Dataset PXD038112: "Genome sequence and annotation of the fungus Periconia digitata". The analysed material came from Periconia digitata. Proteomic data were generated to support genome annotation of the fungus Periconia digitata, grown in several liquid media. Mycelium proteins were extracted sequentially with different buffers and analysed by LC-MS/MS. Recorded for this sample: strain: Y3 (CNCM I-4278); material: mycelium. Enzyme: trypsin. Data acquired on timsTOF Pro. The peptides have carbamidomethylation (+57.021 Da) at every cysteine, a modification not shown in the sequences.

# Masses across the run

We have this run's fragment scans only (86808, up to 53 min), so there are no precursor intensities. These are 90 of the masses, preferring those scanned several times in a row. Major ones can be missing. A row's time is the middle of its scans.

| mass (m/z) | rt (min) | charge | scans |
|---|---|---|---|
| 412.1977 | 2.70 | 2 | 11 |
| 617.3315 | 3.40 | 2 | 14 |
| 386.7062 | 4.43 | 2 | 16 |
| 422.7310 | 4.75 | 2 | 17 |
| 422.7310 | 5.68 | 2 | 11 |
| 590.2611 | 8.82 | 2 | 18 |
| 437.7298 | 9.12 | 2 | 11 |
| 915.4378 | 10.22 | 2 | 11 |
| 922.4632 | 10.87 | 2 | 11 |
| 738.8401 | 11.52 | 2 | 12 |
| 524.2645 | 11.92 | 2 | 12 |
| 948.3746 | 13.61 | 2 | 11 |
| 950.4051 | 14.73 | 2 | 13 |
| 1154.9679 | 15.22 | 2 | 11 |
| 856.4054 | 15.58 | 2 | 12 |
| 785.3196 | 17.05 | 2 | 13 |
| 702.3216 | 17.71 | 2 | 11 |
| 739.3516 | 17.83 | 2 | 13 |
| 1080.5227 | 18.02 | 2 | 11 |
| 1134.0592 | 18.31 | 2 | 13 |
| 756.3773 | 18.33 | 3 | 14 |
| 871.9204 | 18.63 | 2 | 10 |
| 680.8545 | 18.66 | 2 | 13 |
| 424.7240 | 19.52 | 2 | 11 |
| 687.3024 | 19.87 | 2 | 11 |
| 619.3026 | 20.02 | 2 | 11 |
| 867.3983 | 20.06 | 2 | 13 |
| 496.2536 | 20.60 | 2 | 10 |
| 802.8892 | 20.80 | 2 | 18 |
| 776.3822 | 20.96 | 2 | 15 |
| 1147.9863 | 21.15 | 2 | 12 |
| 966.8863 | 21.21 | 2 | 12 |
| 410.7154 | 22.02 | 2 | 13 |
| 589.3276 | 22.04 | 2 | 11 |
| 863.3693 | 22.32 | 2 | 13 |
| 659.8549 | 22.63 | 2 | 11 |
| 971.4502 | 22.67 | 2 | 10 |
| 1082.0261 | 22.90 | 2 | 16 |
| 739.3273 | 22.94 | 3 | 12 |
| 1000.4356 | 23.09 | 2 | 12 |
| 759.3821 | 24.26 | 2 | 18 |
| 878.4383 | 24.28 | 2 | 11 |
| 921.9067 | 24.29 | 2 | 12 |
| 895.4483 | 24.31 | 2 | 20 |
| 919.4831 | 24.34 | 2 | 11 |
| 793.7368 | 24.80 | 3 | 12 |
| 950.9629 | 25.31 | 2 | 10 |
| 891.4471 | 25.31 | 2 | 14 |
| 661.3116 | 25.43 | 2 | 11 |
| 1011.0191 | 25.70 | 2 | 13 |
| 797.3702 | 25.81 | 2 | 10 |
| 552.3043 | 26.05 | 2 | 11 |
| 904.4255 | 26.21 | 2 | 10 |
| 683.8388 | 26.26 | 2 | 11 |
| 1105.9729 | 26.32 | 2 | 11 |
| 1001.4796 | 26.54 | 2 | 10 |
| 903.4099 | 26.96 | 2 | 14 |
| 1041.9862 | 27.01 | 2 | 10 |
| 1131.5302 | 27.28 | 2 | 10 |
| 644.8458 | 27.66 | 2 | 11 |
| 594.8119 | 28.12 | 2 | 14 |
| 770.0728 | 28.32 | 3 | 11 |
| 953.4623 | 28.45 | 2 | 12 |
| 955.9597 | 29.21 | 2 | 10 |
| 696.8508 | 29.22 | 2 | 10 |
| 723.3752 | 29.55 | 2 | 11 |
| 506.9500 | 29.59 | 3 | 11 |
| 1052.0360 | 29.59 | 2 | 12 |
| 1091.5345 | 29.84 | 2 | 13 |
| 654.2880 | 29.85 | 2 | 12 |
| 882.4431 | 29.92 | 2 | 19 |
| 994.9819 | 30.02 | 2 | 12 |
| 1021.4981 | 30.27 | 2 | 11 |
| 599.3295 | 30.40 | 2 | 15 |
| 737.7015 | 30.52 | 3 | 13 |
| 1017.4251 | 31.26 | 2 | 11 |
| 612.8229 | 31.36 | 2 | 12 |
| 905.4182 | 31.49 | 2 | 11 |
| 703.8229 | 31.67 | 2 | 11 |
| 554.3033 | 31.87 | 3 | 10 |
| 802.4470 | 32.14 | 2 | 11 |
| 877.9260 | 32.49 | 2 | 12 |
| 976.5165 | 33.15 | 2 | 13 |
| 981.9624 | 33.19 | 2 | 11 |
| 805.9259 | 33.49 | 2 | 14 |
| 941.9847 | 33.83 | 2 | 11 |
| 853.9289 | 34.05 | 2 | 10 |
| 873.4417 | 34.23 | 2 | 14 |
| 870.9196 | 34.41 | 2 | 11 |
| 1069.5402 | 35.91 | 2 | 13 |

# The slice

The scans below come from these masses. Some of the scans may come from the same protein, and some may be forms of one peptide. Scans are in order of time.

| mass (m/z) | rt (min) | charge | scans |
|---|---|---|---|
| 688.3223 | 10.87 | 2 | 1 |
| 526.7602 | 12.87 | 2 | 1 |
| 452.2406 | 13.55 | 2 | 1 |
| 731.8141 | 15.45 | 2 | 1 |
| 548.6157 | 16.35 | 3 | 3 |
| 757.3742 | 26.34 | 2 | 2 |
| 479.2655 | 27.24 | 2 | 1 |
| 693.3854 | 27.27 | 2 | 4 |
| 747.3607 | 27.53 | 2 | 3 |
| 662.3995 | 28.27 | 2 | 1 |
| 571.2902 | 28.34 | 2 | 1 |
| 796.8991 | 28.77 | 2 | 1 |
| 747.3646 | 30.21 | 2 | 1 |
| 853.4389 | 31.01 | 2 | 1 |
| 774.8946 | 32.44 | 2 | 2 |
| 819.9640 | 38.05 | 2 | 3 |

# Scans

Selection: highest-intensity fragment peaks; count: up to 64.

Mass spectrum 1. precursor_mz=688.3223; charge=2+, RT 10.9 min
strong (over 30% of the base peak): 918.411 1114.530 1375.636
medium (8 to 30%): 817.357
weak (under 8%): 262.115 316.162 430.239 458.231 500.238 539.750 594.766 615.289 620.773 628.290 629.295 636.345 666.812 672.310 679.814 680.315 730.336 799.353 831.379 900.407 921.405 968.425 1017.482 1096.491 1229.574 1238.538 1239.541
What each peak is: 262.115 is b2 | 430.239 is a4 | 458.231 is b4 | 500.238 is y4 | 629.295 is y5 | 679.814 is precursor-NH3^2 | 730.336 is y6 | 799.353 is y7-H2O | 817.357 is y7 | 900.407 is y8-H2O | 918.411 is y8 | 1017.482 is y9 | 1114.530 is y10 | 1375.636 is precursor
Top candidate: FNPVTSTESEHK (near certain)

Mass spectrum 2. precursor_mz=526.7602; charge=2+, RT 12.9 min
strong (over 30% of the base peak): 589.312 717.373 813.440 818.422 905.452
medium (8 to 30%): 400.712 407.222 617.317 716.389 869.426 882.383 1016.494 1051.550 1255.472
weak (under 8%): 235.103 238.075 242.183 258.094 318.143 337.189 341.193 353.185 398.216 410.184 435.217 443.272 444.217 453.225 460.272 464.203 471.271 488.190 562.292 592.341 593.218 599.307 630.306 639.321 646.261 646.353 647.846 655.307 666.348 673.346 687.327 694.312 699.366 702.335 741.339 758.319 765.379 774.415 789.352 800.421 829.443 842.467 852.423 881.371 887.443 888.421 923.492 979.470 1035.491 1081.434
What each peak is: 235.103 is b2 | 242.183 is y2-H2O | 318.143 is b3-H2O | 400.712 is y7-H2O^2 | 444.217 is y8-H2O^2 | 453.225 is y8^2 | 460.272 is y4 | 464.203 is b4 | 589.312 is y5 | 699.366 is y6-H2O | 717.373 is y6 | 800.421 is y7-H2O | 818.422 is y7 | 887.443 is y8-H2O | 888.421 is y8-NH3 | 905.452 is y8
Top candidate: FSTQEEAIK (very likely)

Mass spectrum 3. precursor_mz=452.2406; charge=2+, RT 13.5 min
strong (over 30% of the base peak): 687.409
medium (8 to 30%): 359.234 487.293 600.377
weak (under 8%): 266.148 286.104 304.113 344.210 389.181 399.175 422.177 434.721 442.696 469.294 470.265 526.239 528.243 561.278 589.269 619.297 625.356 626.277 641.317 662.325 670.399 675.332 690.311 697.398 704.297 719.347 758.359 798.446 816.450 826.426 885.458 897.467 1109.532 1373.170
What each peak is: 286.104 is b3-H2O | 304.113 is b3 | 344.210 is y6^2 | 359.234 is y3 | 470.265 is y4-NH3 | 487.293 is y4 | 600.377 is y5 | 687.409 is y6 | 798.446 is y7-H2O | 816.450 is y7
Top candidate: SESLQALR (near certain)

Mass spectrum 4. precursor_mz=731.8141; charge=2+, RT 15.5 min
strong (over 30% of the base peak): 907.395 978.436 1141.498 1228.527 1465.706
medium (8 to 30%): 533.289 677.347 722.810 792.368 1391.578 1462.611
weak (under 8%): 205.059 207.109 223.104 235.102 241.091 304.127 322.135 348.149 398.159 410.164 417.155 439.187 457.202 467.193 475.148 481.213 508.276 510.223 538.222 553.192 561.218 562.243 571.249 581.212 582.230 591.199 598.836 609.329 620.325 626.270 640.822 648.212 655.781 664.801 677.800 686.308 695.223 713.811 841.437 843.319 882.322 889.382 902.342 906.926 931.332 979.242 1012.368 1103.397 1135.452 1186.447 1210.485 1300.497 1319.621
What each peak is: 207.109 is a2 | 235.102 is b2 | 304.127 is b3-H2O | 322.135 is b3 | 467.193 is b4-H2O | 481.213 is y10-NH3^2 | 533.289 is y5 | 538.222 is b5-H2O | 562.243 is y11-H2O^2 | 571.249 is y11^2 | 620.325 is y6 | 677.347 is y7 | 722.810 is precursor-H2O^2 | 792.368 is y8 | 843.319 is b8 | 889.382 is y9-H2O | 907.395 is y9 | 978.436 is y10 | 1141.498 is y11 | 1228.527 is y12 | 1391.578 is y13
Top candidate: AYSYADDGSGDTIK (near certain)

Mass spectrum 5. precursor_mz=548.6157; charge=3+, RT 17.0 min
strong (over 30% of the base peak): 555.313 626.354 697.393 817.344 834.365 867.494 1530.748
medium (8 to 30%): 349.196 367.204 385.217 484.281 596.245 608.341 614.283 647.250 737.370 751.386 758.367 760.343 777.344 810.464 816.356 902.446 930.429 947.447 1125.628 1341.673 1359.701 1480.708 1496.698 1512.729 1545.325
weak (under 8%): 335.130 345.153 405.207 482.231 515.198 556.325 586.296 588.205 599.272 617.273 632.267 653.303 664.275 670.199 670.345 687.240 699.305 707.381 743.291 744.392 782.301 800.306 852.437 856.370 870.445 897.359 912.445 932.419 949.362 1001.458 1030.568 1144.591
What each peak is: 335.130 is internal NYG | 349.196 is y7^2 | 367.204 is y3-H2O | 385.217 is y3 | 405.207 is internal YGLA | 482.231 is b5-H2O | 484.281 is y4 | 555.313 is y5 | 608.341 is y6-H2O | 614.283 is b6 | 626.354 is y6 | 697.393 is y7 | 737.370 is y14^2 | 777.344 is b7 | 810.464 is y8 | 816.356 is b8-H2O | 817.344 is b8-NH3 | 834.365 is b8 | 867.494 is y9 | 930.429 is b9-NH3 | 947.447 is b9 | 1001.458 is b10-NH3 | 1030.568 is y10 | 1144.591 is y11 | 1341.673 is y13-H2O | 1359.701 is y13 | 1480.708 is b15-NH3 | 1512.729 is y15-H2O | 1530.748 is y15
Top candidate: IGNNTNYGLAAAVHTK (near certain)

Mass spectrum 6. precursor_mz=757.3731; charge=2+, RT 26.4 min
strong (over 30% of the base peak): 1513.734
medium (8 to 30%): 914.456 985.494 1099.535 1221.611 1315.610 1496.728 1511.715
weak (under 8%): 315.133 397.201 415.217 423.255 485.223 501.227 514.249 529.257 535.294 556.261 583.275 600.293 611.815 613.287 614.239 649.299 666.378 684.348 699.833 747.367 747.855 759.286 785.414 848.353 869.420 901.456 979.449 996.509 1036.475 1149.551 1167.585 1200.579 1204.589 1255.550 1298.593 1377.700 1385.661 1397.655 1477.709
What each peak is: 397.201 is b4-H2O | 415.217 is b4 | 423.255 is y3 | 529.257 is b5 | 583.275 is b6-NH3 | 600.293 is b6 | 649.299 is y11-H2O^2 | 785.414 is y6 | 914.456 is y7 | 985.494 is y8 | 1099.535 is y9 | 1200.579 is y10 | 1298.593 is y11-NH3 | 1315.610 is y11 | 1397.655 is y12-NH3 | 1513.734 is precursor
Top candidate: VVDTNAETFNYIK (near certain)

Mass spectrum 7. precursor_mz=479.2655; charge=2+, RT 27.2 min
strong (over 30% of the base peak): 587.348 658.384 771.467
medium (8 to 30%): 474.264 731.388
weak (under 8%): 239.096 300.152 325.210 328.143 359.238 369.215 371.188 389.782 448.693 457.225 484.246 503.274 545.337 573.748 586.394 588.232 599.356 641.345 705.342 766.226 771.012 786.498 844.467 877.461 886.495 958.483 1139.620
What each peak is: 300.152 is b3 | 359.238 is y3 | 371.188 is b4 | 474.264 is y4 | 587.348 is y5 | 658.384 is y6 | 771.467 is y7 | 886.495 is y8
Top candidate: ADLALDIAR (near certain)

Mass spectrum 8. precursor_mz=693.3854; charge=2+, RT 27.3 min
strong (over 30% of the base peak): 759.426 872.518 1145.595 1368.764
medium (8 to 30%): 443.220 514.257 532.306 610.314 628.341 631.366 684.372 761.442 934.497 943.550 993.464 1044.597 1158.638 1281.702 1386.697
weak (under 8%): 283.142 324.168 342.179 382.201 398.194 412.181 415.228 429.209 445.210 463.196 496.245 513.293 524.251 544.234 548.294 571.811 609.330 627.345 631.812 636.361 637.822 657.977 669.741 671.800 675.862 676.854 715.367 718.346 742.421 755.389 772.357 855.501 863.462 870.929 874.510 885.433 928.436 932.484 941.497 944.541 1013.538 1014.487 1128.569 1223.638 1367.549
What each peak is: 324.168 is b3-H2O | 342.179 is b3 | 415.228 is a4 | 429.209 is internal QVSN | 443.220 is b4 | 496.245 is b5-H2O | 514.257 is b5 | 532.306 is y5 | 609.330 is b6-H2O | 610.314 is b6-NH3 | 627.345 is b6 | 631.366 is y6 | 636.361 is y12^2 | 684.372 is precursor-H2O^2 | 755.389 is b7 | 759.426 is y7 | 855.501 is y8-NH3 | 872.518 is y8 | 941.497 is b9 | 943.550 is y9 | 1044.597 is y10 | 1158.638 is y11
Top candidate: NLNTAIQVSNALK (near certain)

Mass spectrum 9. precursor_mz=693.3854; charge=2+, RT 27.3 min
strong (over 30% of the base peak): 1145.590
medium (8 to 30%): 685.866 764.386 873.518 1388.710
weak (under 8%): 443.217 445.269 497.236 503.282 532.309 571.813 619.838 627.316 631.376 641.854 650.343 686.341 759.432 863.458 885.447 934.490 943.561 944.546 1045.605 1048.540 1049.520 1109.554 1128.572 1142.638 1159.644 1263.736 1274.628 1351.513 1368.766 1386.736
Same precursor as scan 8 and at about the same time. Recurring here: scan 8's b4, y5, y6, y7 and y9.
What each peak is: 443.217 is b4 | 445.269 is y4 | 497.236 is b5-NH3 | 532.309 is y5 | 631.376 is y6 | 759.432 is y7 | 943.561 is y9 | 1109.554 is b11-NH3
Top candidate: NLNTAIQVSNALK (very likely)
Probably mixed in: LEPNAVNFEINK, charge 2, m/z 694.36; its peaks: 503.282 is y4 | 764.386 is y6 | 863.458 is y7 | 885.447 is b8 | 934.490 is y8 | 1048.540 is y9 | 1145.590 is y10 | 1274.628 is y11

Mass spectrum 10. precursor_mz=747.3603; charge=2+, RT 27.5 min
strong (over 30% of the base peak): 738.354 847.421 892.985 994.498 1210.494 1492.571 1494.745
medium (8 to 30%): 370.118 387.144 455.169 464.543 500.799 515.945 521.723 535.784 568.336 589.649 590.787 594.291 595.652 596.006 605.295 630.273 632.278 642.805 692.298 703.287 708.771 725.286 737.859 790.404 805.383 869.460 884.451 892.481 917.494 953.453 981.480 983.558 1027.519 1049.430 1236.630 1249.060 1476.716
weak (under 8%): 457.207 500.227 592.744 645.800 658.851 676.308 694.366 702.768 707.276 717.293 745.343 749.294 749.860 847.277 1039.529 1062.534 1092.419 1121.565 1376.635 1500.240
What each peak is: 370.118 is b3-NH3 | 387.144 is b3 | 500.227 is b4 | 594.291 is y5 | 630.273 is b5-NH3 | 738.354 is precursor-H2O^2 | 790.404 is y7 | 847.421 is y8 | 994.498 is y9 | 1236.630 is y11
Top candidate: QEEIFGPVCTVSK (near certain)

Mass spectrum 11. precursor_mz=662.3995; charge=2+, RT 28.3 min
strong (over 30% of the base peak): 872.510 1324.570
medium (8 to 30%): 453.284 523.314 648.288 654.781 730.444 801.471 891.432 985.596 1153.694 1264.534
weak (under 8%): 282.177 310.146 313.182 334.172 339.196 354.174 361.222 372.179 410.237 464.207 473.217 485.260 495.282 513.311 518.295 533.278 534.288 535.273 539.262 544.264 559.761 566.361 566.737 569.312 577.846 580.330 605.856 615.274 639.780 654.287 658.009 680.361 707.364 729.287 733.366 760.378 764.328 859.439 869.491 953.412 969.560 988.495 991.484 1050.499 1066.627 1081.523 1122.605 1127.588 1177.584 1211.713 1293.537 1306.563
What each peak is: 282.177 is internal PAI | 313.182 is internal IAAG | 339.196 is b4 | 523.314 is b6 | 605.856 is y13^2 | 730.444 is y7 | 801.471 is y8 | 872.510 is y9 | 985.596 is y10 | 1153.694 is y12
Top candidate: IGPAIAAGNTVVLK (very likely)

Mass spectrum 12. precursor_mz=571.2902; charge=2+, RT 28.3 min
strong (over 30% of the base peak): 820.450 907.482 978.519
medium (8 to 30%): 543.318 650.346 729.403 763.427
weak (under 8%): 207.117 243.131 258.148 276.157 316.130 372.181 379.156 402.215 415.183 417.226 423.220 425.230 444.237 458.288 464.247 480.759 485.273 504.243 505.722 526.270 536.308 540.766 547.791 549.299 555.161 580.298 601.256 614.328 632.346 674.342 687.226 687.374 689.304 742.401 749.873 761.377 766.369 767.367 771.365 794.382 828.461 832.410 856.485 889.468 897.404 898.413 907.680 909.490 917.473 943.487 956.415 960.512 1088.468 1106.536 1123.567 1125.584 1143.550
What each peak is: 276.157 is y2 | 379.156 is b4 | 402.215 is y7-NH3^2 | 423.220 is y3 | 480.759 is y9-H2O^2 | 504.243 is internal NLFE | 536.308 is y4 | 650.346 is y5 | 763.427 is y6 | 820.450 is y7 | 889.468 is y8-H2O | 907.482 is y8 | 960.512 is y9-H2O | 978.519 is y9
Top candidate: YASGINLFEK (near certain)

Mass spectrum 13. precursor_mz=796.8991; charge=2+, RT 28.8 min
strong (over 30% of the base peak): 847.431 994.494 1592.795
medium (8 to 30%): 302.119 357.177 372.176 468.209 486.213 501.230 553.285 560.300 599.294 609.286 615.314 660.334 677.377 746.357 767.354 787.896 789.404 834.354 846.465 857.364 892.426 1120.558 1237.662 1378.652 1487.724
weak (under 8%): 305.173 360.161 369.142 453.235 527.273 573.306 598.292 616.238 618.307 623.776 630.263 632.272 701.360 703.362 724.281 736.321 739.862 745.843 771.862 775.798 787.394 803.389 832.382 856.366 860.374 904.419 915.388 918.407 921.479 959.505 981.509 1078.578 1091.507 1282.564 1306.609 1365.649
Relative to scan 10, the neutral mass is about 99.08 Da heavier. Shared peaks include that scan's y8 and y9. Moved by the same mass: that scan's b3 to 486.213 (b4 here), b4 to 599.294 (b5 here).
What each peak is: 357.177 is b3 | 372.176 is internal EEI | 468.209 is b4-H2O | 486.213 is b4 | 599.294 is b5 | 746.357 is b6 | 787.896 is precursor-H2O^2 | 803.389 is b7 | 847.431 is y8 | 981.509 is b9-H2O | 994.494 is y9 | 1365.649 is y12 | 1592.795 is precursor
Top candidate: VQEEIFGPVCTVSK (very likely)

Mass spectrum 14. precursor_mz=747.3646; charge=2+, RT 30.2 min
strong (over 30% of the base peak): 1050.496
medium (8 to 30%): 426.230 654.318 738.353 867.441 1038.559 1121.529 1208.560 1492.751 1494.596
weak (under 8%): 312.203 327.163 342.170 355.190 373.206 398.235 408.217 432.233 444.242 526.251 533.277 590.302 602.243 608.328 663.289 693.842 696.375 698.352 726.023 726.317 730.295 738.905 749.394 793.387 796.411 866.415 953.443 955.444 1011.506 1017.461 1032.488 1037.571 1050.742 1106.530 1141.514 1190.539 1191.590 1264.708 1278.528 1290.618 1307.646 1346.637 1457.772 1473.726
What each peak is: 373.206 is b4 | 426.230 is b5-H2O | 432.233 is y3 | 444.242 is b5 | 533.277 is y4 | 590.302 is y5 | 654.318 is y12^2 | 866.415 is y7 | 953.443 is y8 | 1032.488 is y9-H2O | 1050.496 is y9 | 1121.529 is y10 | 1208.560 is y11
Top candidate: SVVSAPSEFGTWAR (near certain)

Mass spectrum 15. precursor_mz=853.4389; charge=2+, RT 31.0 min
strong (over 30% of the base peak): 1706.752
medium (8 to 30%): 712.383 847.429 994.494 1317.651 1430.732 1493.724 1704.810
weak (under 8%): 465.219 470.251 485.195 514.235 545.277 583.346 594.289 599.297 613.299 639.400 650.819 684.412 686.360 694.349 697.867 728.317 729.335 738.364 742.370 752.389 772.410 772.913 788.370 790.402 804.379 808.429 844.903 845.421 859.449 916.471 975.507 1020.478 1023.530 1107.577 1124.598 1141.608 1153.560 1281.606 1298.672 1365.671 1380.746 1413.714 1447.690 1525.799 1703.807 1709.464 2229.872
Against scan 13, the neutral mass is about 113.08 Da heavier. Recurring here: scan 13's y8, y9 and y12. Moved by the same mass: scan 13's b4 to 599.297 (b5 here), b5 to 712.383 (b6 here), b6 to 859.449 (b7 here), b7 to 916.471 (b8 here).
What each peak is: 594.289 is y5 | 599.297 is b5 | 712.383 is b6 | 738.364 is y13-H2O^2 | 790.402 is y7 | 847.429 is y8 | 859.449 is b7 | 916.471 is b8 | 994.494 is y9 | 1107.577 is y10 | 1365.671 is y12 | 1493.724 is y13
Top candidate: IVQEEIFGPVCTVSK (near certain)

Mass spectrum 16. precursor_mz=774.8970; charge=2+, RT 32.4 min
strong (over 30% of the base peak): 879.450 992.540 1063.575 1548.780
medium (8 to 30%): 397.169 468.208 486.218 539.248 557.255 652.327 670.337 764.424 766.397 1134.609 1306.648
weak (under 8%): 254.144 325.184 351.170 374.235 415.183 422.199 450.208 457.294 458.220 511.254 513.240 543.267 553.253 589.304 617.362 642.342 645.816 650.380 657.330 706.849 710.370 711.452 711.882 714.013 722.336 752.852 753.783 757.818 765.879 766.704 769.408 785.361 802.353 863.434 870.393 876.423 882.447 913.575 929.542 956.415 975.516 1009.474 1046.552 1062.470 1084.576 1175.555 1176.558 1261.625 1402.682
What each peak is: 374.235 is y3 | 397.169 is b4-H2O | 415.183 is b4 | 458.220 is a5 | 468.208 is b5-H2O | 486.218 is b5 | 539.248 is b6-H2O | 557.255 is b6 | 642.342 is a7 | 650.380 is y5 | 652.327 is b7-H2O | 670.337 is b7 | 710.370 is y13^2 | 764.424 is y6 | 765.879 is precursor-H2O^2 | 785.361 is b8 | 879.450 is y7 | 975.516 is y8-NH3 | 992.540 is y8 | 1046.552 is y9-NH3 | 1062.470 is b10 | 1063.575 is y9 | 1134.609 is y10 | 1175.555 is b11 | 1176.558 is b11 13C | 1306.648 is y12 | 1402.682 is b13 | 1548.780 is precursor
Top candidate: ELGDAALDNYIQVK (near certain)

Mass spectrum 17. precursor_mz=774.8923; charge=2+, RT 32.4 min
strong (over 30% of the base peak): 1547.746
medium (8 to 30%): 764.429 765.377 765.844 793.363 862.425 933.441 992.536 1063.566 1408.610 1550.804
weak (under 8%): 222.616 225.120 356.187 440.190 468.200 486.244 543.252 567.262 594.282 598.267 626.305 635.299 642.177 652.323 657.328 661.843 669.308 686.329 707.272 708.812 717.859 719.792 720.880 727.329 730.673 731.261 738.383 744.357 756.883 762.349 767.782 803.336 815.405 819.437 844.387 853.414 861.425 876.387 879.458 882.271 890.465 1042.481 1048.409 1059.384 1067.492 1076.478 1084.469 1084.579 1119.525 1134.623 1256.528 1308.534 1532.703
The same precursor as scan 16 and at about the same time. Shared peaks include scan 16's y6, y7, y8, y9 and y10.
What each peak is: 225.120 is b2-H2O | 468.200 is b5-H2O | 652.323 is b7-H2O | 764.429 is y6 | 862.425 is y7-NH3 | 879.458 is y7 | 992.536 is y8 | 1063.566 is y9 | 1134.623 is y10
Top candidate: ELGDAALDNYIQVK (very likely)

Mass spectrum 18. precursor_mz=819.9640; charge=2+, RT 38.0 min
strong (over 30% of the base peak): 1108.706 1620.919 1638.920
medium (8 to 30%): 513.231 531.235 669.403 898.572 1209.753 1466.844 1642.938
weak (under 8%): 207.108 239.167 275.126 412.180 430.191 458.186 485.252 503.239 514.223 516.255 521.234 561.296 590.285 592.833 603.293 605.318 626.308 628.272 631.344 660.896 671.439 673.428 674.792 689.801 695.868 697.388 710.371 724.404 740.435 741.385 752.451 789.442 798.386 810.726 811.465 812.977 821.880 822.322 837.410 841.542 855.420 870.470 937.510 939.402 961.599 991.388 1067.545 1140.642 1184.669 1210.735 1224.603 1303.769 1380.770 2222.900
What each peak is: 412.180 is b4-H2O | 430.191 is b4 | 503.239 is a5 | 513.231 is b5-H2O | 514.223 is b5-NH3 | 531.235 is b5 | 660.896 is y14-NH3^2 | 669.403 is y14^2 | 671.439 is y7 | 741.385 is b7 | 798.386 is b8 | 811.465 is precursor-NH3^2 | 837.410 is b9-H2O | 841.542 is y9 | 855.420 is b9 | 898.572 is y10 | 1067.545 is b11 | 1108.706 is y12 | 1209.753 is y13 | 1466.844 is y15
Top candidate: TAEQTPLGGLVAAALVK (near certain)

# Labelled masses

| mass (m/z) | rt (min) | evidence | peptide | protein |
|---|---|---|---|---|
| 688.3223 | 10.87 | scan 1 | FNPVTSTESEHK | Chaps-domain-containing protein (A0A9W4XTN5) |
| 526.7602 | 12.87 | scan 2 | FSTQEEAIK | Aldehyde dehydrogenase (A0A9W4UG39) |
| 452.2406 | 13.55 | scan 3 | SESLQALR | Chaps-domain-containing protein (A0A9W4XTN5) |
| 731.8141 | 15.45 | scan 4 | AYSYADDGSGDTIK | Chaps-domain-containing protein (A0A9W4XTN5) |
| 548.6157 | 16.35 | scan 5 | IGNNTNYGLAAAVHTK | Aldehyde dehydrogenase (A0A9W4UG39) |
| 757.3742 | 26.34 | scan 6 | VVDTNAETFNYIK | Aldehyde dehydrogenase (A0A9W4UG39) |
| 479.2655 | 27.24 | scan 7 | ADLALDIAR | Chaps-domain-containing protein (A0A9W4XTN5) |
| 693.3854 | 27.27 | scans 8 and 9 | NLNTAIQVSNALK | Aldehyde dehydrogenase (A0A9W4UG39) |
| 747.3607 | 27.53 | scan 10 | QEEIFGPVCTVSK | Aldehyde dehydrogenase (A0A9W4UG39) |
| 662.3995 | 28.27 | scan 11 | IGPAIAAGNTVVLK | Aldehyde dehydrogenase (A0A9W4UG39) |
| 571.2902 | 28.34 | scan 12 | YASGINLFEK | Chaps-domain-containing protein (A0A9W4XTN5) |
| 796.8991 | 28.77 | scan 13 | VQEEIFGPVCTVSK | Aldehyde dehydrogenase (A0A9W4UG39) |
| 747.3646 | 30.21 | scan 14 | SVVSAPSEFGTWAR | Chaps-domain-containing protein (A0A9W4XTN5) |
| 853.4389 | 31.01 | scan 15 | IVQEEIFGPVCTVSK | Aldehyde dehydrogenase (A0A9W4UG39) |
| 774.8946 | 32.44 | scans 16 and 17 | ELGDAALDNYIQVK | Aldehyde dehydrogenase (A0A9W4UG39) |
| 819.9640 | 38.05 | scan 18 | TAEQTPLGGLVAAALVK | Aldehyde dehydrogenase (A0A9W4UG39) |

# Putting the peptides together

- Scans 1, 3, 4, 7, 12 and 14: 6 peptides of Chaps-domain-containing protein (PDIGIT_LOCUS13425, A0A9W4XTN5). These scans cover residues 23-30, 143-156, 164-175, 220-229, 285-293 and 295-308 of its 691 residues.
- Scans 2, 5, 6, 8, 9, 10, 11, 13, 15, 16, 17 and 18: 10 peptides of Aldehyde dehydrogenase (PDIGIT_LOCUS7313, A0A9W4UG39). These scans cover residues 150-162, 186-216, 402-454 and 483-496 of its 508 residues.